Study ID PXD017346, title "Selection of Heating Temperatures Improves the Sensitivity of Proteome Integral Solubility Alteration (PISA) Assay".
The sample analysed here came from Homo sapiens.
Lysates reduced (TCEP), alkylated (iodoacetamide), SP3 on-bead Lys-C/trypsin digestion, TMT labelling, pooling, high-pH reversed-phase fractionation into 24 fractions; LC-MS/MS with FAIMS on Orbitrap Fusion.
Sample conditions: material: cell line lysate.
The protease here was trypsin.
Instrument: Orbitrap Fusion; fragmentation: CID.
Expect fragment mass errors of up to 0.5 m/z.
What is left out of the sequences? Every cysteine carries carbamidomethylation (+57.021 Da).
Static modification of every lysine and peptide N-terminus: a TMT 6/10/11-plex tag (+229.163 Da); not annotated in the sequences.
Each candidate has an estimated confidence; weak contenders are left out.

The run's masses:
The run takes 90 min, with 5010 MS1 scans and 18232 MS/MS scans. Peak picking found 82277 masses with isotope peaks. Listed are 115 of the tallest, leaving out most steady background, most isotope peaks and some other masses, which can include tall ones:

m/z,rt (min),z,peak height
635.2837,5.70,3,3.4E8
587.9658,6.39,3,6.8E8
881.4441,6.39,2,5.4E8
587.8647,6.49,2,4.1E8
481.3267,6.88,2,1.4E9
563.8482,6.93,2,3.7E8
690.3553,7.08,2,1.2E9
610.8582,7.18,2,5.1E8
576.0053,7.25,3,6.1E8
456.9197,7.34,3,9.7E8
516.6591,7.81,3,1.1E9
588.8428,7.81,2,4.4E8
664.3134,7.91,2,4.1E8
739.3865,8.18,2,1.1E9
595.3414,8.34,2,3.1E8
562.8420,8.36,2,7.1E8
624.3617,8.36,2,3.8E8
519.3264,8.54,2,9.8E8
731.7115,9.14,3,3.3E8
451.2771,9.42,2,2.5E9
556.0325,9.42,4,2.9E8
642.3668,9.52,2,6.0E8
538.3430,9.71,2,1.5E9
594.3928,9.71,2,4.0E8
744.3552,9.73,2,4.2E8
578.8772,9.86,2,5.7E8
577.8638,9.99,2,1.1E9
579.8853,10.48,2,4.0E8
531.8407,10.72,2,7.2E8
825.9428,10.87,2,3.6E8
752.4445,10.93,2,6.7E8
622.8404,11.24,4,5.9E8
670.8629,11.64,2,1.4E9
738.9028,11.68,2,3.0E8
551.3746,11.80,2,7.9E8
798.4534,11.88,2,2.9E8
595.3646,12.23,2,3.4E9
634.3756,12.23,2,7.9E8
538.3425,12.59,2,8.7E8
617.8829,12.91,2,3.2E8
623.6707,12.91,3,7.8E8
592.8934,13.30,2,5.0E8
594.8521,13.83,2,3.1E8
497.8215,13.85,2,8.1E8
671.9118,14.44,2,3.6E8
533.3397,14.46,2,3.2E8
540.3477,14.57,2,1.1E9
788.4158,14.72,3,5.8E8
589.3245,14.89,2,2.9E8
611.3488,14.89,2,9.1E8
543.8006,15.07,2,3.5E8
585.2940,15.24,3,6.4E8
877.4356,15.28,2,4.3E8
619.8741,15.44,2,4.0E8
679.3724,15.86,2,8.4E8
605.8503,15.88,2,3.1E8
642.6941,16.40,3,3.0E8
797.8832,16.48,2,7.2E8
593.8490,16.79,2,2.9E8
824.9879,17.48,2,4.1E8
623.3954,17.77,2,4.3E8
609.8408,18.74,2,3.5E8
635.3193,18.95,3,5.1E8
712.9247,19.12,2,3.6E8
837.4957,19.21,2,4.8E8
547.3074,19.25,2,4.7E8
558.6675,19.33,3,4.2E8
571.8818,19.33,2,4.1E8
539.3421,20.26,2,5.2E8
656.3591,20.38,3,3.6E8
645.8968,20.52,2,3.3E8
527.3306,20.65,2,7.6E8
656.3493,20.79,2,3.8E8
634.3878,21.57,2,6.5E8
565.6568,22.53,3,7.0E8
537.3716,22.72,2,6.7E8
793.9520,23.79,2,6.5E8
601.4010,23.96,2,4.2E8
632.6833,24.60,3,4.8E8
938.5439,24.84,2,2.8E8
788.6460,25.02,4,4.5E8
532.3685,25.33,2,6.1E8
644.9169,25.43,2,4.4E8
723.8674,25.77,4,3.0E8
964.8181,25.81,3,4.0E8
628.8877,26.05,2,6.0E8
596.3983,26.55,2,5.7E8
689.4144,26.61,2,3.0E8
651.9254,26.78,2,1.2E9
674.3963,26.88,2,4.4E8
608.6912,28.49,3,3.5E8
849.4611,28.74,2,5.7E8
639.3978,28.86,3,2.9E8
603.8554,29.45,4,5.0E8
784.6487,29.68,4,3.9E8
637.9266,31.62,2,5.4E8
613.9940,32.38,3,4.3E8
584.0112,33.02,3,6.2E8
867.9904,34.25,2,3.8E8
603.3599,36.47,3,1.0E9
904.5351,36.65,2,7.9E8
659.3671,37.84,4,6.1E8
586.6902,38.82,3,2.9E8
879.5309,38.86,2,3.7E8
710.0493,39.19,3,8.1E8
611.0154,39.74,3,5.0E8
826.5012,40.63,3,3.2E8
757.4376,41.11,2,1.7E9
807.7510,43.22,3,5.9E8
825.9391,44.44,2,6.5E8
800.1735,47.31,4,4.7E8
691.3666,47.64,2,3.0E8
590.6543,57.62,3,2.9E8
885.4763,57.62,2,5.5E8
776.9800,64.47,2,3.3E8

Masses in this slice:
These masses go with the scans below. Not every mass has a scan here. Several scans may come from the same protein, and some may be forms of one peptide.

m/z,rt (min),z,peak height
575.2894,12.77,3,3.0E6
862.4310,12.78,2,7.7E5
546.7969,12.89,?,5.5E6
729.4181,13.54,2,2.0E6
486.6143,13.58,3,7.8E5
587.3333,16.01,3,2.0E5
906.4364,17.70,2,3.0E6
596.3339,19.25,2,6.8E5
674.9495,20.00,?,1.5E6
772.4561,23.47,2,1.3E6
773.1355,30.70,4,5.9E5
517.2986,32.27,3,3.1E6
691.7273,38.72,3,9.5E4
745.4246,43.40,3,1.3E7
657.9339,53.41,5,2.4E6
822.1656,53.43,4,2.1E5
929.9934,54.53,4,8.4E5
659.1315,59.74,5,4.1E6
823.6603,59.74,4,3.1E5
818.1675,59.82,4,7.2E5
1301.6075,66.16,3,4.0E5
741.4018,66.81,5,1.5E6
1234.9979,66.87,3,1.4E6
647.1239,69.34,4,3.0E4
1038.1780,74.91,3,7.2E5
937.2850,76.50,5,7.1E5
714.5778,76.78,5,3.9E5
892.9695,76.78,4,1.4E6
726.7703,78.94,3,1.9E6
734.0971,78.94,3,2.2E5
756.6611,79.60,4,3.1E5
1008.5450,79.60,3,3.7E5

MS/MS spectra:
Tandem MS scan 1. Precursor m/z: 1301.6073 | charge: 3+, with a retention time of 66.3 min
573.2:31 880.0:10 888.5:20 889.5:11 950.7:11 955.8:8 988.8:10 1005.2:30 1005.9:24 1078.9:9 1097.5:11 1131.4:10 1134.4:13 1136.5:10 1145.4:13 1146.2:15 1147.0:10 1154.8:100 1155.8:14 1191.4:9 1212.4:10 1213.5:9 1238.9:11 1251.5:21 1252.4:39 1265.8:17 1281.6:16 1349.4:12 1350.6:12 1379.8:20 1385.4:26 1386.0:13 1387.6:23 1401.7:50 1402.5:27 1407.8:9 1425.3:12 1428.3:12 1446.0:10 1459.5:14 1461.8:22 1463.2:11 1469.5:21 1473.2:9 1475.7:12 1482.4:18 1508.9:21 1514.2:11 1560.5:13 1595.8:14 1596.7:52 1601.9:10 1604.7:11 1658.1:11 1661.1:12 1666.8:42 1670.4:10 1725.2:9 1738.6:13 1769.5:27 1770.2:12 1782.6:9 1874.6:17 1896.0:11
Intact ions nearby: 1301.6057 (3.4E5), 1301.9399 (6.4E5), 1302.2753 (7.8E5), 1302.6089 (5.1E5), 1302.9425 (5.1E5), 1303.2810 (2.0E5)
Likeliest peptide: unidentified

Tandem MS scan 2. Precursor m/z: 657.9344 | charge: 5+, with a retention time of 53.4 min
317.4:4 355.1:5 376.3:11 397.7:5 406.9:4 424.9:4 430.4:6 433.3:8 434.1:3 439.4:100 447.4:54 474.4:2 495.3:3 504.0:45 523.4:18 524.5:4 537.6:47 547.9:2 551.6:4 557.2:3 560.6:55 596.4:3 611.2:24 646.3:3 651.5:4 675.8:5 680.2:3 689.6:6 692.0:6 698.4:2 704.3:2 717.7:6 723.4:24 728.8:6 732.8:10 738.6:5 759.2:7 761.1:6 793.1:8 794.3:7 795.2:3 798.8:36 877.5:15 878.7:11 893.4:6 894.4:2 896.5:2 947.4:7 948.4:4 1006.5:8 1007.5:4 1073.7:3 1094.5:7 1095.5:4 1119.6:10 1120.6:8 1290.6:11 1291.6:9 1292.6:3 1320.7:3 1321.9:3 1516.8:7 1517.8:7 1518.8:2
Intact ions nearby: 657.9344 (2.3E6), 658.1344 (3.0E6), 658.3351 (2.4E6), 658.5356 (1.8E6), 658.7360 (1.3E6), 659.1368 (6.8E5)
Likeliest peptide: SSEM[Oxidation]NVLIPTEGGDFNEFPVPEQFK (confidence 99%)
Assigned peaks: [(376.3, "y1"), (439.4, "y5++"), (447.4, "b6++"), (504.0, "b7++"), (523.4, "y2"), (524.5, "y2 13C"), (537.6, "y7++"), (560.6, "b8++"), (611.2, "y8++"), (651.5, "y3"), (680.2, "b4"), (732.8, "y10++"), (877.5, "y5"), (878.7, "y5 13C"), (893.4, "b6"), (894.4, "b6 13C"), (1006.5, "b7"), (1007.5, "b7 13C"), (1073.7, "y7"), (1119.6, "b8"), (1120.6, "b8 13C")]

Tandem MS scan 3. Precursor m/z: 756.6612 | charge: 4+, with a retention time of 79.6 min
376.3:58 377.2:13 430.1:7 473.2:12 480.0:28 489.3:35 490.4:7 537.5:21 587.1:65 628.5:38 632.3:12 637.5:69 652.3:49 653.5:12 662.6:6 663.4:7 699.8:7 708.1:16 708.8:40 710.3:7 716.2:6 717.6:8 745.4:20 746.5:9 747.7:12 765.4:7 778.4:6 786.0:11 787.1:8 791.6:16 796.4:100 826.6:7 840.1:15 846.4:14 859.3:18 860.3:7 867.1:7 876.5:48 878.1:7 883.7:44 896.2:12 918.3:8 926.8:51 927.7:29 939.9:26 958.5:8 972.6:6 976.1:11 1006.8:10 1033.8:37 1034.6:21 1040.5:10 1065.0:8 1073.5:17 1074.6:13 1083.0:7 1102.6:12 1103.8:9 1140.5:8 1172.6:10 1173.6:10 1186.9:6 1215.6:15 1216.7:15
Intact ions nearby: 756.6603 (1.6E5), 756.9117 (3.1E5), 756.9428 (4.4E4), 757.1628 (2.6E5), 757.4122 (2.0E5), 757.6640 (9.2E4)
Likeliest peptide: EGDTINVDVTCPGATLALAMIYLK (confidence 99%)
Assigned peaks: [(376.3, "y1"), (377.2, "y1 13C"), (489.3, "y2"), (490.4, "y2 13C"), (632.3, "b4"), (637.5, "b10++"), (652.3, "y3"), (745.4, "b5"), (746.5, "b5 13C"), (747.7, "y12++"), (765.4, "y4"), (796.4, "y13++"), (859.3, "b6"), (860.3, "b6 13C"), (867.1, "y14-H2O++"), (876.5, "y14++"), (926.8, "y15++"), (958.5, "b7"), (972.6, "b17++"), (976.1, "y16++"), (1033.8, "y17++"), (1073.5, "b8"), (1074.6, "b8 13C"), (1083.0, "y18++"), (1140.5, "y19++"), (1172.6, "b9")]

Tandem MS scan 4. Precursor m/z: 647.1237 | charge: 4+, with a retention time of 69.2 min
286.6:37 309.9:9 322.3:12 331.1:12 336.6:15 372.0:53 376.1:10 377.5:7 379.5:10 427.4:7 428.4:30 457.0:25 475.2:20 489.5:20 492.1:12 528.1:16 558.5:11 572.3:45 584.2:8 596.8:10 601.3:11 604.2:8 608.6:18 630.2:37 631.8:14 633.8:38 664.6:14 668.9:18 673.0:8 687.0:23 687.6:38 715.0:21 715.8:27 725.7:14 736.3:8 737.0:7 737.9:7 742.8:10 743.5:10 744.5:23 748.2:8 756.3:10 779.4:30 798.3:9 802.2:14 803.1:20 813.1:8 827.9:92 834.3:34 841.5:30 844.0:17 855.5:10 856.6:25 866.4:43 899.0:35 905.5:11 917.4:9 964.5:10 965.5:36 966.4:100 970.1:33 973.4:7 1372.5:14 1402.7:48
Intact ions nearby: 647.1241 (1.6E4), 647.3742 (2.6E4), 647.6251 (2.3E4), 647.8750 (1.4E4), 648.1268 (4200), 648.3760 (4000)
Likeliest peptide: GVTIAALGADCIPIVFADPVK (confidence 99%)
Assigned peaks: [(286.6, "y3++"), (376.1, "y1"), (475.2, "y2"), (572.3, "y3"), (630.2, "b11++"), (664.6, "y10++"), (687.6, "y4"), (744.5, "y11++"), (802.2, "y12++"), (841.5, "b15++"), (855.5, "b7"), (866.4, "y14++"), (905.5, "y6"), (965.5, "b9-H2O")]

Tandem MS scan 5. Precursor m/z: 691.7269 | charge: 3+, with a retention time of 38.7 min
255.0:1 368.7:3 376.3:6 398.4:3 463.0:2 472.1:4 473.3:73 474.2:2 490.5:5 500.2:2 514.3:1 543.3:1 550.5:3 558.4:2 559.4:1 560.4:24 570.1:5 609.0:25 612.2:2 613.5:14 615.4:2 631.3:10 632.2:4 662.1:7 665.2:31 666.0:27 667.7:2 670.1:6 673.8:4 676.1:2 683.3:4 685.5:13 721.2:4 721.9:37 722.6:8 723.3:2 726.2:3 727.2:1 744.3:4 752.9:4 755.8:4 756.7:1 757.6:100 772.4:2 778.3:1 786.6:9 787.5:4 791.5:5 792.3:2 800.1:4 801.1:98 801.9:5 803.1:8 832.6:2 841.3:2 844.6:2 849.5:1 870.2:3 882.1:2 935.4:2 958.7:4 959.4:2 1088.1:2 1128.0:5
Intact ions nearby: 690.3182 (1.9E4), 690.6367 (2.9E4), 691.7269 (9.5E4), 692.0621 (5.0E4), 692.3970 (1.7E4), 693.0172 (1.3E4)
Likeliest peptide: CDILVQEELLASPK (confidence 99%)
Assigned peaks: [(376.3, "y1"), (473.3, "y2"), (474.2, "y2 13C"), (560.4, "y3"), (609.0, "b8++"), (613.5, "y9-H2O++ or y4-H2O"), (631.3, "y4"), (632.2, "y4 13C"), (665.2, "b9++"), (721.9, "b10++"), (757.6, "b11++"), (801.1, "b12++")]

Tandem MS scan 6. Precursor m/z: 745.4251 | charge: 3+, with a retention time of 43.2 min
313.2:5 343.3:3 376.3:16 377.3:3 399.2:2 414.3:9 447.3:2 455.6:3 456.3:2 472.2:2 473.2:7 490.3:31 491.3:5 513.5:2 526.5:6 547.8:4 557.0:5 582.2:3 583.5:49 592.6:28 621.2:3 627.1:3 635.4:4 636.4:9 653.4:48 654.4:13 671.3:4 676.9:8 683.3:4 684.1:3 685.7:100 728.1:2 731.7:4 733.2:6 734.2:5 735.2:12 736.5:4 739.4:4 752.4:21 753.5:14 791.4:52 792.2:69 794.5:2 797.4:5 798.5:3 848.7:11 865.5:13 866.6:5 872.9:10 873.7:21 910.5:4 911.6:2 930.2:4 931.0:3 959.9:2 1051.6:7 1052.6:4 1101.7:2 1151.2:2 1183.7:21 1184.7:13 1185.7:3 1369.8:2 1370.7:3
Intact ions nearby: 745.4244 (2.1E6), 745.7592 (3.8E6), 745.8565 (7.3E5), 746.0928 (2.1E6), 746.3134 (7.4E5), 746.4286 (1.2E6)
Likeliest peptide: IAPASQIDSAWIVYNK (confidence 99%)
Assigned peaks: [(343.3, "b1"), (376.3, "y1"), (377.3, "y1 13C"), (414.3, "b2"), (490.3, "y2"), (491.3, "y2 13C"), (513.5, "b8++"), (547.8, "b9-H2O++"), (557.0, "b9++"), (583.5, "b10-H2O++"), (592.6, "b10++"), (635.4, "y3-H2O"), (636.4, "y3-NH3"), (653.4, "y3"), (654.4, "y3 13C"), (685.7, "b11++"), (752.4, "y4"), (791.4, "b13++"), (797.4, "b6"), (798.5, "b6 13C"), (865.5, "y5"), (866.6, "y5 13C"), (872.9, "b14++"), (910.5, "b7"), (911.6, "b7 13C"), (930.2, "b15++"), (1051.6, "y6"), (1052.6, "y6 13C"), (1183.7, "b10"), (1184.7, "b10 13C"), (1369.8, "b11")]

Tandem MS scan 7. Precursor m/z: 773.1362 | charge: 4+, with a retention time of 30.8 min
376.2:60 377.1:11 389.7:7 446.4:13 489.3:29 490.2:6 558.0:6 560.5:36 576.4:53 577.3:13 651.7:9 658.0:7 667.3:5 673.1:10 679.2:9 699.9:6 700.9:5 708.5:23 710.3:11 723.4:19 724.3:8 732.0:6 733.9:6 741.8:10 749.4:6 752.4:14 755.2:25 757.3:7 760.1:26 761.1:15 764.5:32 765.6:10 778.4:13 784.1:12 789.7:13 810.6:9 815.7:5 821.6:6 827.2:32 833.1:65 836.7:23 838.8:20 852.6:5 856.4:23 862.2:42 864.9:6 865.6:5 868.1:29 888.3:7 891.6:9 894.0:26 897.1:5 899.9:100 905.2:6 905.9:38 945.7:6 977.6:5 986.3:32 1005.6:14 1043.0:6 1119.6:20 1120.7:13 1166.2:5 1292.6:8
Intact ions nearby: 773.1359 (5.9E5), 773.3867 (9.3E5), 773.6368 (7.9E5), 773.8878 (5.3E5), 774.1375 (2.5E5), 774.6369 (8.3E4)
Likeliest peptide: SSFQVLNNPQAQQGCSCGSSFSIK (confidence 99%)
Assigned peaks: [(376.2, "y1"), (377.1, "y1 13C"), (446.4, "b6++"), (489.3, "y2"), (490.2, "y2 13C"), (560.5, "b8++"), (576.4, "y3"), (577.3, "y3 13C"), (708.5, "b11++"), (723.4, "y4"), (724.3, "y4 13C"), (778.4, "b5"), (810.6, "y5"), (836.7, "b13++"), (891.6, "b6"), (986.3, "y16++"), (1005.6, "b7"), (1043.0, "y17++"), (1119.6, "b8"), (1120.7, "b8 13C")]

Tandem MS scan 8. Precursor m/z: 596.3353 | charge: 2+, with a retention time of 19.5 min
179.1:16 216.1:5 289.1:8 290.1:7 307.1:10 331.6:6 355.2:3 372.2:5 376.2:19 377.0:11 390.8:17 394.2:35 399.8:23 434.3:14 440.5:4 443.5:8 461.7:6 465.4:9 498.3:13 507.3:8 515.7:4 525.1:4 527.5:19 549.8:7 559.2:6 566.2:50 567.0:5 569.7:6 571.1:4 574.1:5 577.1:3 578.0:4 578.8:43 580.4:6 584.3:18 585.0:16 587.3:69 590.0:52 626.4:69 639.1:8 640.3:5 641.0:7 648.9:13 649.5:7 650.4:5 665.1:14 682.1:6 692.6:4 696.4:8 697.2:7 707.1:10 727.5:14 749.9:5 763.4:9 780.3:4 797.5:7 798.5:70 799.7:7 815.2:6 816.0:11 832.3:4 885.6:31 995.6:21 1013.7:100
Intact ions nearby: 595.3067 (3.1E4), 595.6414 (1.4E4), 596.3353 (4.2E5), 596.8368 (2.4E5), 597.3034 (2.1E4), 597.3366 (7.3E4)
Likeliest peptide: ALLVTASQC (confidence 99%)
Assigned peaks: [(179.1, "y1"), (289.1, "y2-H2O"), (307.1, "y2"), (394.2, "y3"), (527.5, "b3"), (566.2, "y5"), (567.0, "y5 13C"), (587.3, "precursor-H2O++"), (626.4, "b4"), (727.5, "b5"), (798.5, "b6"), (799.7, "b6 13C"), (885.6, "b7"), (995.6, "b8-H2O"), (1013.7, "b8")]

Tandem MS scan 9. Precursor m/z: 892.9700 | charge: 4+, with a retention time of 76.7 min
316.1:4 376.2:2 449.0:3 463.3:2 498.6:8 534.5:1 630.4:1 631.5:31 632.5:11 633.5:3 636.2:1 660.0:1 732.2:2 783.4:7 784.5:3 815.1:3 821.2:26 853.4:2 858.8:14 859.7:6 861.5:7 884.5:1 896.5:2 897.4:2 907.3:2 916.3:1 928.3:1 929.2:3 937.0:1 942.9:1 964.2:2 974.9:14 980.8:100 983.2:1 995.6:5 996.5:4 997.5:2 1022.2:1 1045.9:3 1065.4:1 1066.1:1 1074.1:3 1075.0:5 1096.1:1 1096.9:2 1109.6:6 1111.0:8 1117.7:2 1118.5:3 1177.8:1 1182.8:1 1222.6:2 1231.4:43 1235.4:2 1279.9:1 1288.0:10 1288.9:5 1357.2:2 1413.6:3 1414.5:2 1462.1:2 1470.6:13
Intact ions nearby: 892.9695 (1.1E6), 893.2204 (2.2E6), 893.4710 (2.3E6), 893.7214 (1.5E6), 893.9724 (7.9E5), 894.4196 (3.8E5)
Likeliest peptide: VYGSFLVNPESGYNVSLLYDLENLPASK, carrying a sodium ion in place of a proton (+21.982 Da) at an undetermined site (confidence 90%)
Assigned peaks: [(631.5, "y4"), (632.5, "y4 13C"), (783.4, "b5"), (784.5, "b5 13C"), (896.5, "b6"), (995.6, "b7"), (996.5, "b7 13C"), (1074.1, "y17++"), (1109.6, "b8"), (1117.7, "y18++"), (1288.0, "y21++")]

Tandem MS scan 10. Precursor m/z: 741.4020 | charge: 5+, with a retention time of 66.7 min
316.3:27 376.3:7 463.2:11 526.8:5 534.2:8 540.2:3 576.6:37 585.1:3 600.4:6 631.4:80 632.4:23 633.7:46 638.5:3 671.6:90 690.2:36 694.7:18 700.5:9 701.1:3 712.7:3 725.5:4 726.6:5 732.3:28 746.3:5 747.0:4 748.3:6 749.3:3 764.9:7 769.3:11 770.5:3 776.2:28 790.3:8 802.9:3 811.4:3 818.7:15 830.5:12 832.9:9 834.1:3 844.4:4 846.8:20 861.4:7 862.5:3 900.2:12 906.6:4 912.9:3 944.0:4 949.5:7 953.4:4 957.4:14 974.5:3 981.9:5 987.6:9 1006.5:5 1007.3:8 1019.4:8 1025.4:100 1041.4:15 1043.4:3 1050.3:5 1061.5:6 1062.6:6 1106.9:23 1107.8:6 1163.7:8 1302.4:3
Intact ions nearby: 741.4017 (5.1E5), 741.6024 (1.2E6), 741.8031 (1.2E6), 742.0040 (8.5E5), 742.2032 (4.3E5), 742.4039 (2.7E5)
Likeliest peptide: RVYGSFLVNPESGYNVSLLYDLENLPASK (confidence 98%)
Assigned peaks: [(316.3, "y4++"), (376.3, "y1"), (463.2, "y2"), (526.8, "b7++"), (534.2, "y3"), (576.6, "b8++"), (631.4, "y4"), (632.4, "y4 13C"), (633.7, "b9++"), (690.2, "y10++"), (818.7, "b13++"), (846.8, "y13++"), (900.2, "b14++"), (957.4, "b15++"), (987.6, "y7"), (1006.5, "b16++"), (1041.4, "b17-H2O++ or b17-NH3++"), (1106.9, "y18++ or b18++"), (1302.4, "b21++")]

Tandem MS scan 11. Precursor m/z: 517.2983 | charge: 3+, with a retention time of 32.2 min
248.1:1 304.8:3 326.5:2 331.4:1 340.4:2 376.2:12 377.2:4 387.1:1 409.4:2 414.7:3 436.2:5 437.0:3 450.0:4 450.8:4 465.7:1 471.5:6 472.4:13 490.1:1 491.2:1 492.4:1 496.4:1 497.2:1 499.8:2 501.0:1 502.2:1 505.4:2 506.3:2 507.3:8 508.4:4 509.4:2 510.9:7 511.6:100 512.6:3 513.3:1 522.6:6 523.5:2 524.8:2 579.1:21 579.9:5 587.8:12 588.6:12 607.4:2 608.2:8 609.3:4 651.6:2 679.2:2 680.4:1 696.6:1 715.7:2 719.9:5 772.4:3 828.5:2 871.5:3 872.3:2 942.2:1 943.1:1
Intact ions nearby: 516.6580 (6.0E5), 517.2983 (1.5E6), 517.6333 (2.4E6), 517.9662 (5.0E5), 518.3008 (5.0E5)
Likeliest peptide: AWDIGVATMK (confidence 99%)
Assigned peaks: [(304.8, "y3++"), (376.2, "y1"), (377.2, "y1 13C"), (436.2, "b6++"), (507.3, "y2"), (511.6, "precursor-H2O+++"), (579.1, "b9-H2O++"), (587.8, "b9++"), (608.2, "y3"), (609.3, "y3 13C"), (772.4, "b5"), (871.5, "b6")]

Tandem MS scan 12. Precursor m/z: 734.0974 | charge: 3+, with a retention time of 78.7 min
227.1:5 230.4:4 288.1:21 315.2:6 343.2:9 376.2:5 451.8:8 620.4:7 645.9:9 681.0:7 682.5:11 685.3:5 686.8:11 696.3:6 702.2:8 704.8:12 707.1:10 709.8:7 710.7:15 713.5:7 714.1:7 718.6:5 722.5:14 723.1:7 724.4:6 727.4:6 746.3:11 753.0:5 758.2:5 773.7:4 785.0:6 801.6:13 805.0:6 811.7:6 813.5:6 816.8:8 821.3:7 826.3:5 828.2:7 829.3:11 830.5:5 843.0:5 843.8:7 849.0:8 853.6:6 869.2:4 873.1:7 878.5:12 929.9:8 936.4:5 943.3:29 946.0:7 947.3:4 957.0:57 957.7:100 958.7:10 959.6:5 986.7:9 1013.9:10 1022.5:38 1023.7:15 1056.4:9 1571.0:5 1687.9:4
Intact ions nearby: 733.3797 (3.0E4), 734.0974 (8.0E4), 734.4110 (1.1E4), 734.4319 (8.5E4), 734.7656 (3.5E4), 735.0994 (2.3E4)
Likeliest peptide: none found

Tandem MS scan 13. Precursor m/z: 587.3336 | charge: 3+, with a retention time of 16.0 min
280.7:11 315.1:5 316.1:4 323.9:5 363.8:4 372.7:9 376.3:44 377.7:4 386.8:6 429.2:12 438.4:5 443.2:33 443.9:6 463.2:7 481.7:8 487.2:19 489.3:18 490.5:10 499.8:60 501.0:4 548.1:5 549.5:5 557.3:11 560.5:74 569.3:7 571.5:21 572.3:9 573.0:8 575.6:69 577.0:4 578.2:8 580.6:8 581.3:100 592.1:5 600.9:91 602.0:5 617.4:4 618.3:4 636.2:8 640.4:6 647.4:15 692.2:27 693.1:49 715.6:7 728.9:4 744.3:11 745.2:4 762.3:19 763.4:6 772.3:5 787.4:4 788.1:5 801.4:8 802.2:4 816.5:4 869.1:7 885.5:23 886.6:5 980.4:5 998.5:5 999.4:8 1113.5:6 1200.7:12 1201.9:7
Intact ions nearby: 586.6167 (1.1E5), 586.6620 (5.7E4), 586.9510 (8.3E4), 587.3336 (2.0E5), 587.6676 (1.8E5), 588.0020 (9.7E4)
Likeliest peptide: TPTGEGLLDSPSK (confidence 99%)
Assigned peaks: [(280.7, "y3++"), (376.3, "y1"), (377.7, "b6-H2O++"), (386.8, "b6++"), (429.2, "y6-H2O++"), (438.4, "y6++"), (443.2, "b7++"), (463.2, "y2"), (499.8, "b8++"), (557.3, "b9++"), (560.5, "y3"), (581.3, "precursor-H2O+++"), (600.9, "b10++"), (640.4, "b11-H2O++"), (647.4, "y4"), (693.1, "b12++"), (762.3, "y5"), (763.4, "y5 13C"), (885.5, "b7"), (886.6, "b7 13C"), (998.5, "b8"), (1113.5, "b9"), (1200.7, "b10")]

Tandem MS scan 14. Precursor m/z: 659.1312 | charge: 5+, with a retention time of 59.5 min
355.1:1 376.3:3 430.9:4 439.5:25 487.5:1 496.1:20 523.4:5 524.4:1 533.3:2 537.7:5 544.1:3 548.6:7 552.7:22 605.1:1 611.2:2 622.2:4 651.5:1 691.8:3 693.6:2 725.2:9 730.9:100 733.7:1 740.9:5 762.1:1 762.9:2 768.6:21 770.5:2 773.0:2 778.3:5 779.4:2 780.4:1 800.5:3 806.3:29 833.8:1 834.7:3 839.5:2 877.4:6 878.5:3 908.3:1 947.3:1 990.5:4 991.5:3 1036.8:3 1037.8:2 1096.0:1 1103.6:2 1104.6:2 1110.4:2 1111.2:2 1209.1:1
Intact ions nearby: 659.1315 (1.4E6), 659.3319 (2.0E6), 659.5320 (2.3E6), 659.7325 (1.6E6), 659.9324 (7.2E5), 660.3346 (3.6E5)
Likeliest peptide: SSEMNVLIPTEGGDFNEFPVPEQFK with a sodium ion in place of a proton (+21.982 Da) (unlocalised) (confidence 90%)
Assigned peaks: [(439.5, "y5++ or b6++"), (496.1, "b7++"), (523.4, "y2"), (524.4, "y2 13C"), (533.3, "b3"), (552.7, "b8++"), (778.3, "b5"), (779.4, "b5 13C"), (806.3, "y11++"), (990.5, "b7"), (991.5, "b7 13C"), (1103.6, "b8")]

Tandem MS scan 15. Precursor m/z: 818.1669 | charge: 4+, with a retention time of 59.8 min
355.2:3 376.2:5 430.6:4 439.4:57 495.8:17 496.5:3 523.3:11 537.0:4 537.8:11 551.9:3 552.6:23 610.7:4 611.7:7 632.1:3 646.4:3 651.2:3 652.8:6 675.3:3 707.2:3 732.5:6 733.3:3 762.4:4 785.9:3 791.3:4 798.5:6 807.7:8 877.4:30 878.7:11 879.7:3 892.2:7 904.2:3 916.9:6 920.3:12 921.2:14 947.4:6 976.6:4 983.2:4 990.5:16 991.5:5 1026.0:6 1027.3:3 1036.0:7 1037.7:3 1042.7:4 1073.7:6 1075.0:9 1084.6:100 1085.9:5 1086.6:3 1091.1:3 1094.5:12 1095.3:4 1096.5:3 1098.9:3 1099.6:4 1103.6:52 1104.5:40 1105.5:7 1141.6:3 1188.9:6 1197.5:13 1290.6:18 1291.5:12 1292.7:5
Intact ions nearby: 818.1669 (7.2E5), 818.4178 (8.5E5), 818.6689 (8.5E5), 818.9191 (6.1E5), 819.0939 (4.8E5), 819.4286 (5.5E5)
Against scan 2, this peptide measures about 16.00 Da lighter. The peaks in common include that scan's y2, y7 and y7++. Shifted by that mass, divided by the ion's charge: that scan's b7 to 990.5, b7++ to 495.8, b8 to 1103.6.
Likeliest peptide: SSEMNVLIPTEGGDFNEFPVPEQFK (confidence 99%)
Assigned peaks: [(439.4, "y5++ or b6++"), (495.8, "b7++"), (523.3, "y2"), (537.8, "y7++"), (646.4, "b4-H2O"), (675.3, "y9++"), (762.4, "y4-H2O"), (877.4, "b6 or y5"), (920.3, "y14++"), (976.6, "y6"), (990.5, "b7"), (991.5, "b7 13C"), (1073.7, "y7"), (1075.0, "y17-H2O++"), (1086.6, "b8-NH3"), (1103.6, "b8"), (1104.5, "b8 13C"), (1197.5, "y19++ or b20++")]

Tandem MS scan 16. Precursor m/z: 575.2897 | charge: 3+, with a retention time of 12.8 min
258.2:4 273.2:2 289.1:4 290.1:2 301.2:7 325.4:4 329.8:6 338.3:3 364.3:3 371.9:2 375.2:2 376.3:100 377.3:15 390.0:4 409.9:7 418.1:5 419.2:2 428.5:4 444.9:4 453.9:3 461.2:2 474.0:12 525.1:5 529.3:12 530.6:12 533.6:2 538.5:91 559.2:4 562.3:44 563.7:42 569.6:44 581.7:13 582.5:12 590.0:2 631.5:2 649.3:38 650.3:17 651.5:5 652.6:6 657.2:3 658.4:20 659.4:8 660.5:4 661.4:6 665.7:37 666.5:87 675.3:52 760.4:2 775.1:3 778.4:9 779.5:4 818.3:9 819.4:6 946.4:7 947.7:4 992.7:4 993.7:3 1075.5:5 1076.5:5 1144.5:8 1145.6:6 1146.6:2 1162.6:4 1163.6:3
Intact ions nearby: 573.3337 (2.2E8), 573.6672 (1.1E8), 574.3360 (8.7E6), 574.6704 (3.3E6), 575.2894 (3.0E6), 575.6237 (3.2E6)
Likeliest peptide: APMECQESWK (confidence 99%)
Assigned peaks: [(273.2, "a1"), (301.2, "b1"), (325.4, "y3++"), (376.3, "y1"), (377.3, "y1 13C"), (409.9, "b5++"), (453.9, "y5++"), (474.0, "b6++"), (529.3, "b3"), (538.5, "b7++"), (562.3, "y2"), (569.6, "precursor-H2O+++"), (581.7, "b8++"), (649.3, "y3"), (650.3, "y3 13C"), (658.4, "b4"), (659.4, "b4 13C"), (665.7, "b9-H2O++"), (675.3, "b9++"), (760.4, "y4-H2O"), (778.4, "y4"), (779.5, "y4 13C"), (818.3, "b5"), (819.4, "b5 13C"), (946.4, "b6"), (1075.5, "b7"), (1144.5, "b8-H2O"), (1145.6, "b8-H2O 13C"), (1162.6, "b8"), (1163.6, "b8 13C")]

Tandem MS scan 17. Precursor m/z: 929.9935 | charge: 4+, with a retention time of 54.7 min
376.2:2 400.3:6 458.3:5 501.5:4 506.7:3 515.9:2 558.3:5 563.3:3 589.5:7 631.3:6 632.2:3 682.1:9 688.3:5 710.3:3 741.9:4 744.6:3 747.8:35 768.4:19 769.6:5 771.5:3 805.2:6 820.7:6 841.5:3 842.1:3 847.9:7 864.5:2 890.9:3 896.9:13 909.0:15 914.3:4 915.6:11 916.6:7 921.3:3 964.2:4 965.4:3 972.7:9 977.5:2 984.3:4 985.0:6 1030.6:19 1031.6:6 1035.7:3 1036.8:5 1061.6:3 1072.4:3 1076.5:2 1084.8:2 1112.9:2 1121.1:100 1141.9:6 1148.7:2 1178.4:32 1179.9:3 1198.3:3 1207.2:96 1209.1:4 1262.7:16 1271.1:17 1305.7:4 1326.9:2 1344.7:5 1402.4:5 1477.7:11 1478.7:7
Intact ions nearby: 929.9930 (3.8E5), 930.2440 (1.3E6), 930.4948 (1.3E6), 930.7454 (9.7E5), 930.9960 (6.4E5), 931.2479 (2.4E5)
Likeliest peptide: AVTGPLFDFQGDPAQQGGTLILGPGNNIHFIHR (confidence 99%)
Assigned peaks: [(400.3, "b2"), (558.3, "b4"), (631.3, "y11++"), (682.1, "b11++"), (747.8, "y21+++"), (768.4, "b6"), (896.9, "y25+++"), (909.0, "y17++"), (915.6, "b7"), (916.6, "b7 13C"), (972.7, "y18++"), (1030.6, "b8"), (1031.6, "b8 13C"), (1036.8, "y19++"), (1178.4, "y22++"), (1271.1, "y24++"), (1305.7, "b10"), (1477.7, "b12"), (1478.7, "b12 13C")]

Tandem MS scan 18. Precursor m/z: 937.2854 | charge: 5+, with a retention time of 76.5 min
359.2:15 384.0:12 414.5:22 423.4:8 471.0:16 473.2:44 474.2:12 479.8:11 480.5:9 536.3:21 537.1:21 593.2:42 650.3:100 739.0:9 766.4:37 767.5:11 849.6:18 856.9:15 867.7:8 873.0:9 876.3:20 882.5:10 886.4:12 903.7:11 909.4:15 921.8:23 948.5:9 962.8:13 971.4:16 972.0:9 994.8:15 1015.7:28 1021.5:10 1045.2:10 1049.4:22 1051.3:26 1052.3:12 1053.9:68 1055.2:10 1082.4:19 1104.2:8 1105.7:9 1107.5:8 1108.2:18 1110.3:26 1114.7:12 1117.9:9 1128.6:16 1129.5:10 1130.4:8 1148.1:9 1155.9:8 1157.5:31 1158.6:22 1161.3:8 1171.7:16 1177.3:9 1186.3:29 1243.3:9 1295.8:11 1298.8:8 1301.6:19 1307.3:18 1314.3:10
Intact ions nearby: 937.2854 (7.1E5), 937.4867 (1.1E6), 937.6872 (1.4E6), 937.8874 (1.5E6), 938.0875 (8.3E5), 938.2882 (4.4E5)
Likeliest peptide: THLYTLILNPDNSFEILVDQSVVNSGNLLNDM[Oxidation]TPPVNPSR (confidence 90%)
Assigned peaks: [(359.2, "y3"), (384.0, "y7++"), (423.4, "b5++"), (473.2, "y4"), (474.2, "y4 13C"), (479.8, "b6++"), (536.3, "b7++"), (593.2, "b8++"), (650.3, "b9++"), (766.4, "y7"), (767.5, "y7 13C"), (867.7, "y8"), (994.8, "b15++"), (1051.3, "b16++"), (1107.5, "b17++"), (1157.5, "b18++"), (1298.8, "b9")]

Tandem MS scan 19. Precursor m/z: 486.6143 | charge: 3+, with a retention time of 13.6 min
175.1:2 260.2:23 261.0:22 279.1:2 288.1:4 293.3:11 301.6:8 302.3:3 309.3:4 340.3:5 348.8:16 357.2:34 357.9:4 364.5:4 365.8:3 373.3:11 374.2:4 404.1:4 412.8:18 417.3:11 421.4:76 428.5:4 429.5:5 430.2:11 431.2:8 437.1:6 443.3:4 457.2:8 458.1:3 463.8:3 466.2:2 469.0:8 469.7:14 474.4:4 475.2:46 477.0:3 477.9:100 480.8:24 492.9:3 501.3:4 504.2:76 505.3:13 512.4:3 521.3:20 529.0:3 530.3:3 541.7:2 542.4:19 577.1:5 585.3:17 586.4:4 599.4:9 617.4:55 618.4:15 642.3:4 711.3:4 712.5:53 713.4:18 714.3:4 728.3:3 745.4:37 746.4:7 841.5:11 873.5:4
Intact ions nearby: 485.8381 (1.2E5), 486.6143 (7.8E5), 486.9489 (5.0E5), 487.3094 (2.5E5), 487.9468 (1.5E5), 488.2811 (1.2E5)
Likeliest peptide: LNQQQLSELR (confidence 99%)
Assigned peaks: [(175.1, "y1"), (288.1, "y2"), (293.3, "b3++"), (309.3, "y5++"), (357.2, "b4++"), (373.3, "y6++"), (417.3, "y3"), (421.4, "b5++"), (477.9, "b6++"), (480.8, "precursor-H2O+++"), (501.3, "y8++"), (504.2, "y4"), (505.3, "y4 13C"), (521.3, "b7++"), (585.3, "b3"), (586.4, "b3 13C"), (599.4, "y5-H2O"), (617.4, "y5"), (618.4, "y5 13C"), (745.4, "y6"), (746.4, "y6 13C"), (841.5, "b5"), (873.5, "y7")]

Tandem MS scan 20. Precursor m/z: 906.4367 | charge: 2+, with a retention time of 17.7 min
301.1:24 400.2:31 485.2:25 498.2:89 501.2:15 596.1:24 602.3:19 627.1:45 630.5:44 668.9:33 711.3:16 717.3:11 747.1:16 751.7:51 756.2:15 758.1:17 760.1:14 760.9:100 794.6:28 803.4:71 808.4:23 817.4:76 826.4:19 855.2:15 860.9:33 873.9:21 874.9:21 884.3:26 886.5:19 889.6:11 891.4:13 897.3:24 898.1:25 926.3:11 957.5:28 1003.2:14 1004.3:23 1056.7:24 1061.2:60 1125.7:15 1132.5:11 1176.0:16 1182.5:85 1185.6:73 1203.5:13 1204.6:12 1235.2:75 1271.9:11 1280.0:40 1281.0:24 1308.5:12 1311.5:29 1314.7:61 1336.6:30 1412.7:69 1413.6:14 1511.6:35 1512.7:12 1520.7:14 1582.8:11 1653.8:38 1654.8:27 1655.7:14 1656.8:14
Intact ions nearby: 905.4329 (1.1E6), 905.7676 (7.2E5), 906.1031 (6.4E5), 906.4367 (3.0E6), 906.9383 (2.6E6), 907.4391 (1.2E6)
Likeliest peptide: AVTEGAQAVEEPSIC + a sodium ion in place of a proton (+21.982 Da) (site open) (confidence 90%)
Assigned peaks: [(301.1, "b1"), (400.2, "b2"), (501.2, "b3"), (602.3, "a4"), (627.1, "y5"), (630.5, "b4"), (756.2, "y6"), (855.2, "y7"), (886.5, "b7"), (897.3, "precursor-H2O++"), (926.3, "y8"), (957.5, "b8"), (1182.5, "y11"), (1185.6, "b10"), (1311.5, "y12"), (1336.6, "b11"), (1412.7, "y13"), (1413.6, "y13 13C"), (1511.6, "y14"), (1512.7, "y14 13C"), (1520.7, "b13")]

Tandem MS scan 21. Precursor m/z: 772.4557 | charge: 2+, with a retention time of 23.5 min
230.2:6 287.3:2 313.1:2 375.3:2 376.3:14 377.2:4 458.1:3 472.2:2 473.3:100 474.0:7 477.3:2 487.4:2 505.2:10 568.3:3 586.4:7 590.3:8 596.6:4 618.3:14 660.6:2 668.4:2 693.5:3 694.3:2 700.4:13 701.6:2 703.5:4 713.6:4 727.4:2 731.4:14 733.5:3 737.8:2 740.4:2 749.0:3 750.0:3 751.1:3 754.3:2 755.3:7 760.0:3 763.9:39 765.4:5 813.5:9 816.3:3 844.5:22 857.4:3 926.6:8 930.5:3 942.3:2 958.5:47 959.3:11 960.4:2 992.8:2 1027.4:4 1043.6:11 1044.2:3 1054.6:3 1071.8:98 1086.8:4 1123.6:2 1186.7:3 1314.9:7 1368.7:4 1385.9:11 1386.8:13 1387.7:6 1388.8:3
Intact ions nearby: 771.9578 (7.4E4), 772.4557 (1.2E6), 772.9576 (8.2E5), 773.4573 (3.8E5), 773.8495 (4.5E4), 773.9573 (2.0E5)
Likeliest peptide: GGNCLLNIPK (confidence 99%)
Assigned peaks: [(287.3, "b1"), (376.3, "y1"), (377.2, "y1 13C"), (458.1, "b3"), (473.3, "y2"), (568.3, "y3-H2O"), (586.4, "y3"), (590.3, "a4"), (618.3, "b4"), (700.4, "y4"), (731.4, "b5"), (763.9, "precursor-H2O++"), (813.5, "y5"), (844.5, "b6"), (926.6, "y6"), (930.5, "a7"), (958.5, "b7"), (959.3, "b7 13C"), (1043.6, "a8"), (1054.6, "b8-NH3"), (1071.8, "b8")]

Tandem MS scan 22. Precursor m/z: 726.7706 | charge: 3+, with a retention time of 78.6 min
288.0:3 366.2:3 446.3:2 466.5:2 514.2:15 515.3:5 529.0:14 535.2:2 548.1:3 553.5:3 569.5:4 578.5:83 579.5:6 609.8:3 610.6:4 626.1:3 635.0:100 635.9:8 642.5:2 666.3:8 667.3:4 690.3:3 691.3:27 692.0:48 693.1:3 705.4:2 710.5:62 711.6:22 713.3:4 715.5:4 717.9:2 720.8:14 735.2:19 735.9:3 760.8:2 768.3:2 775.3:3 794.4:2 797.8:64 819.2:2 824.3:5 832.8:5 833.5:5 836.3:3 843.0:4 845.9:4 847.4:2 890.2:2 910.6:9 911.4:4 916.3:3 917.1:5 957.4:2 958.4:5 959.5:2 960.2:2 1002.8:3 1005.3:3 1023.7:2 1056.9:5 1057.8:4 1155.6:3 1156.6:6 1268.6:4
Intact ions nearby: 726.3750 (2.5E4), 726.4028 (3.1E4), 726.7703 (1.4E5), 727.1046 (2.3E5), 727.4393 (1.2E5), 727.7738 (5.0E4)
Likeliest peptide: LLGSLDEVVLLSPVPELR (confidence 99%)
Assigned peaks: [(514.2, "y4"), (515.3, "y4 13C"), (529.0, "b8++"), (578.5, "b9++"), (635.0, "b10++"), (691.3, "b11++"), (710.5, "y6"), (711.6, "y6 13C"), (720.8, "precursor-H2O+++"), (735.2, "b12++"), (797.8, "y7"), (910.6, "y8"), (911.4, "y8 13C"), (1023.7, "y9"), (1155.6, "b9")]

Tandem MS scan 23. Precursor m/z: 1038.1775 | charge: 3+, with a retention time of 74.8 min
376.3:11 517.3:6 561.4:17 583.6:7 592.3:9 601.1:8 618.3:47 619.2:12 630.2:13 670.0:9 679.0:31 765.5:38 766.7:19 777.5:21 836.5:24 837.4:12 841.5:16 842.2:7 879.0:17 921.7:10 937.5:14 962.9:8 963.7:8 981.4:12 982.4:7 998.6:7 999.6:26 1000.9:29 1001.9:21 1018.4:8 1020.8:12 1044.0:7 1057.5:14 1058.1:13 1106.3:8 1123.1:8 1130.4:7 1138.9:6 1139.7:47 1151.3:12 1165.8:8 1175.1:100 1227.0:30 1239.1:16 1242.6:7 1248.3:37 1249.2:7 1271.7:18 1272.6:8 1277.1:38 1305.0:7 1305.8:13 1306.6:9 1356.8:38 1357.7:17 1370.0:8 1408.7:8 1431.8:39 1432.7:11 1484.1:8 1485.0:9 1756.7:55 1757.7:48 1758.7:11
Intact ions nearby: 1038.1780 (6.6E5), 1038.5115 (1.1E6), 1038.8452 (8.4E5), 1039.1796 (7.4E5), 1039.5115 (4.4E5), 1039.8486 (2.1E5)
Likeliest peptide: MGVLFCSSCCPDLPFIYAFGGQK (confidence 99%)
Assigned peaks: [(376.3, "y1"), (517.3, "b3"), (561.4, "y3"), (618.3, "y4"), (619.2, "y4 13C"), (679.0, "y10++"), (765.5, "y5"), (766.7, "y5 13C"), (777.5, "b5"), (836.5, "y6"), (837.4, "y6 13C"), (841.5, "y13++"), (879.0, "b13++"), (921.7, "y14++"), (937.5, "b6"), (999.6, "y7"), (1000.9, "b15++"), (1057.5, "b16++"), (1138.9, "b17++"), (1165.8, "b18-H2O++"), (1239.1, "b19-H2O++"), (1248.3, "b19++"), (1271.7, "b9"), (1272.6, "b9 13C"), (1305.0, "b21++"), (1356.8, "y10"), (1357.7, "y10 13C"), (1431.8, "b10"), (1432.7, "b10 13C"), (1756.7, "b13"), (1757.7, "b13 13C")]

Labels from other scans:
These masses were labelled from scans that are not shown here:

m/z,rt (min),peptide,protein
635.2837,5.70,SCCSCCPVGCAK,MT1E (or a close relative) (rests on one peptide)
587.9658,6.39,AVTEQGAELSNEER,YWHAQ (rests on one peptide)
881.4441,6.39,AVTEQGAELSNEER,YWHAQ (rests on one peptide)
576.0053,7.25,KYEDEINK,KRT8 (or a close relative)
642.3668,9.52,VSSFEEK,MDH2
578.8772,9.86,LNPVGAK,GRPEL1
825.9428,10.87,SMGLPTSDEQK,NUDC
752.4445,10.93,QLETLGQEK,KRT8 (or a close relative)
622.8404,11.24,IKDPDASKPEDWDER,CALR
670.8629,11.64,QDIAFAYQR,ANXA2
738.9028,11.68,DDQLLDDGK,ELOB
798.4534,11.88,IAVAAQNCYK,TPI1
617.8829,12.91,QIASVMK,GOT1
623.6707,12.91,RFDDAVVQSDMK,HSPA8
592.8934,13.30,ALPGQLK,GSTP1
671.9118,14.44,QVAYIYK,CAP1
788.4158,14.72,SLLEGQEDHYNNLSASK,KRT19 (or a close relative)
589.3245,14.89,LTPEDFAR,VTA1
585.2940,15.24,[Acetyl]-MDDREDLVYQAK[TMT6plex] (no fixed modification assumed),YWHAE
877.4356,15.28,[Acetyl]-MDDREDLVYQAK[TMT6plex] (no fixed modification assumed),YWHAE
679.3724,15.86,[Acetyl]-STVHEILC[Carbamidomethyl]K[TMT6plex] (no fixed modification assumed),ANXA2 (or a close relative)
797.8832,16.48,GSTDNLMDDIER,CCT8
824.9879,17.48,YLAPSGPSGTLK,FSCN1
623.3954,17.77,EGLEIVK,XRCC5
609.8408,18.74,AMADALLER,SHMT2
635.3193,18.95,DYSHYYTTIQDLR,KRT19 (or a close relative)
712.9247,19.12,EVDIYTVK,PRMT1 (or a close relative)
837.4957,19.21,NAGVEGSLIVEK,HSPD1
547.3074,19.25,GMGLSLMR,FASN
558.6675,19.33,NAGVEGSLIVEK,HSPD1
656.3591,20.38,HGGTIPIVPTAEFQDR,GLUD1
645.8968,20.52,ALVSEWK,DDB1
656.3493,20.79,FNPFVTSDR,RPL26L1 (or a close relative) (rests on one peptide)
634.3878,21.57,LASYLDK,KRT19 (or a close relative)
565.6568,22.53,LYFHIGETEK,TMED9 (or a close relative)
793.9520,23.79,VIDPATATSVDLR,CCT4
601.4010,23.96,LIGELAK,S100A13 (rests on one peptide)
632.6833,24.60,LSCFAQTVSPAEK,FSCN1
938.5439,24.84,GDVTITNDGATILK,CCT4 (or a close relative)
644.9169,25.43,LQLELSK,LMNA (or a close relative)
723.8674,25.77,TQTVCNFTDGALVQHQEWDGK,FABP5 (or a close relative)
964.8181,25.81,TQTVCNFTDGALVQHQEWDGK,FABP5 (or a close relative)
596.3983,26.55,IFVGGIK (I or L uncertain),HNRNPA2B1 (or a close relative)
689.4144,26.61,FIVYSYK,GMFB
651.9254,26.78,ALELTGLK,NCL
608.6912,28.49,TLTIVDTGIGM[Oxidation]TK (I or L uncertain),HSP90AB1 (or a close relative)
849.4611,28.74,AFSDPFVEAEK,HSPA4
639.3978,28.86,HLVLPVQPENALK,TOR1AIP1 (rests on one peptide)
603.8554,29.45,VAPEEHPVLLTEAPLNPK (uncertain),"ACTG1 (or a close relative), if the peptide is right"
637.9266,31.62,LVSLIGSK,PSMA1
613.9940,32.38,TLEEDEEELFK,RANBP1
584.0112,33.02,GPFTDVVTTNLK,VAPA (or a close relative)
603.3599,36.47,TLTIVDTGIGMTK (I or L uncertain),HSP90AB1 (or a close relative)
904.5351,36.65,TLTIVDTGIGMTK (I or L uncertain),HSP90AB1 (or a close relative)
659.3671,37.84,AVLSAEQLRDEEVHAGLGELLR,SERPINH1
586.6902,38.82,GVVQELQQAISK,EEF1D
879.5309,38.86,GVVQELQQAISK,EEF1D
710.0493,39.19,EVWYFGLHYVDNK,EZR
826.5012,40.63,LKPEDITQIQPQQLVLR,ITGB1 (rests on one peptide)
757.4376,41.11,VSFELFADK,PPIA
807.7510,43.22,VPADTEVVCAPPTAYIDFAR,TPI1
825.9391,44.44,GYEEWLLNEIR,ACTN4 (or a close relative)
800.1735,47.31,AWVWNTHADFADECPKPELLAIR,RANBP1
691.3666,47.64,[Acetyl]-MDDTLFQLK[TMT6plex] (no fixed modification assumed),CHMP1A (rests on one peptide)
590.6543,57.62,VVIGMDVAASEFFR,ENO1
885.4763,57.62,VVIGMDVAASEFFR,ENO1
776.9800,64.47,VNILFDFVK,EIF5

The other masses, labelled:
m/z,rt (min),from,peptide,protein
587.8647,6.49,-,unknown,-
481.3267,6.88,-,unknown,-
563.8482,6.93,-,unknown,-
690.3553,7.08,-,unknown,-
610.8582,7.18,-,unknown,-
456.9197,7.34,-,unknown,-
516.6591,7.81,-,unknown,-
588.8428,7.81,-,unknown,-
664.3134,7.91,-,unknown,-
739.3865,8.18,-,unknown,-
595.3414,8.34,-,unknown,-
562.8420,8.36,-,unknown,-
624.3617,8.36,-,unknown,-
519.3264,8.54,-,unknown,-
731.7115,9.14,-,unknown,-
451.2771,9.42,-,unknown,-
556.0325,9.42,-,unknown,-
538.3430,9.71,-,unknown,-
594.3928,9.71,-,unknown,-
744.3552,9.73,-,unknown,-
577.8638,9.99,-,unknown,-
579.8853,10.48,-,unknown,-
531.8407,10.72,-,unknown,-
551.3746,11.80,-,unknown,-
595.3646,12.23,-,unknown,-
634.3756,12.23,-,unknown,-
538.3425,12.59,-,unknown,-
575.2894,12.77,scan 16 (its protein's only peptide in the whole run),APMECQESWK,HMMR (rests on one peptide)
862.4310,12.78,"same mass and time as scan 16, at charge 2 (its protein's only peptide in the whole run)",APMECQESWK,HMMR (rests on one peptide)
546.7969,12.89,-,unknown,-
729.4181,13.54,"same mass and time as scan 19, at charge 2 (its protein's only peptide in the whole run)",LNQQQLSELR,HOOK2 (rests on one peptide)
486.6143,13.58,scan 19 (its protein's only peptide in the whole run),LNQQQLSELR,HOOK2 (rests on one peptide)
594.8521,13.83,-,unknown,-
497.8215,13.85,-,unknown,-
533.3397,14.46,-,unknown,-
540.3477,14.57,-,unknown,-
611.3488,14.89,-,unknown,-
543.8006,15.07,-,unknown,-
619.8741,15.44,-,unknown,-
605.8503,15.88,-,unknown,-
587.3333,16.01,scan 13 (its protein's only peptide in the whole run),TPTGEGLLDSPSK,SVIL (rests on one peptide)
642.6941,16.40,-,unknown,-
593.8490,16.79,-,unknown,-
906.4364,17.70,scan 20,"AVTEGAQAVEEPSIC plus a sodium ion in place of a proton (+21.982 Da), site not determined",NDUFS1
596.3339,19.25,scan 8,ALLVTASQC,CAP1
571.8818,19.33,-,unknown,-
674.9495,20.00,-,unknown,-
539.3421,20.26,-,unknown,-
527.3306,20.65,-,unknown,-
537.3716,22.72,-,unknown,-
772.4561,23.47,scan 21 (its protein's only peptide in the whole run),GGNCLLNIPK,ADAM9 (rests on one peptide)
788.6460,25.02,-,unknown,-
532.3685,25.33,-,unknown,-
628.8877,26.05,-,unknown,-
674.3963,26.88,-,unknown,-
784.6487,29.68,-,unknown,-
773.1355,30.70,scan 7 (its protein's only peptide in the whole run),SSFQVLNNPQAQQGCSCGSSFSIK,ISCA2 (rests on one peptide)
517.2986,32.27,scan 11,AWDIGVATMK,FKBP5
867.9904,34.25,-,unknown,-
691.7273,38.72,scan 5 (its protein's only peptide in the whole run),CDILVQEELLASPK,CHAMP1 (rests on one peptide)
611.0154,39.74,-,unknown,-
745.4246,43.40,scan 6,IAPASQIDSAWIVYNK,ANAPC1
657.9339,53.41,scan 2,SSEM[Oxidation]NVLIPTEGGDFNEFPVPEQFK,CAP1
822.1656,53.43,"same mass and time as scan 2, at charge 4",SSEM[Oxidation]NVLIPTEGGDFNEFPVPEQFK,CAP1
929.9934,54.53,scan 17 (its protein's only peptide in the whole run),AVTGPLFDFQGDPAQQGGTLILGPGNNIHFIHR,PRXL2C (rests on one peptide)
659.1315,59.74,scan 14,SSEMNVLIPTEGGDFNEFPVPEQFK with a sodium ion in place of a proton (+21.982 Da) (unlocalised),CAP1
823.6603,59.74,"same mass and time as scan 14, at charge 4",SSEMNVLIPTEGGDFNEFPVPEQFK with a sodium ion in place of a proton (+21.982 Da) (unlocalised),CAP1
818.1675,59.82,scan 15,SSEMNVLIPTEGGDFNEFPVPEQFK,CAP1
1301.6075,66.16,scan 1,unknown,-
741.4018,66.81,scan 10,RVYGSFLVNPESGYNVSLLYDLENLPASK,ARPC2
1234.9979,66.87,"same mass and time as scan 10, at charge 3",RVYGSFLVNPESGYNVSLLYDLENLPASK,ARPC2
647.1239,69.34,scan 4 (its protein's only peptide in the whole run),GVTIAALGADCIPIVFADPVK,LACC1 (rests on one peptide)
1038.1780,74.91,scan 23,MGVLFCSSCCPDLPFIYAFGGQK,PWP1
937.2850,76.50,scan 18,THLYTLILNPDNSFEILVDQSVVNSGNLLNDM[Oxidation]TPPVNPSR,CANX
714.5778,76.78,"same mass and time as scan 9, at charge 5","VYGSFLVNPESGYNVSLLYDLENLPASK plus a sodium ion in place of a proton (+21.982 Da), site not determined",ARPC2
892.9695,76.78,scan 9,VYGSFLVNPESGYNVSLLYDLENLPASK + a sodium ion in place of a proton (+21.982 Da) (site open),ARPC2
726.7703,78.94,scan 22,LLGSLDEVVLLSPVPELR,ANAPC1
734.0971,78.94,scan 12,unknown,-
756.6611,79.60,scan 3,EGDTINVDVTCPGATLALAMIYLK,ANAPC1
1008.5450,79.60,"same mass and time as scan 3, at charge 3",EGDTINVDVTCPGATLALAMIYLK,ANAPC1

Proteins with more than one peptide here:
- Scans 2, 8, 14 and 15: 2 peptides of Adenylyl cyclase-associated protein 1 (CAP1, Q01518). These scans cover residues 85-93 and 434-458 of its 475 residues.
- Scans 3, 6 and 22: 3 peptides of Anaphase-promoting complex subunit 1 (ANAPC1, Q9H1A4). These scans cover residues 544-561, 1147-1162 and 1354-1377 of its 1944 residues.
- Scans 9 and 10: 2 peptides of Actin-related protein 2/3 complex subunit 2 (ARPC2, O15144). These scans cover residues 78-106 of its 300 residues.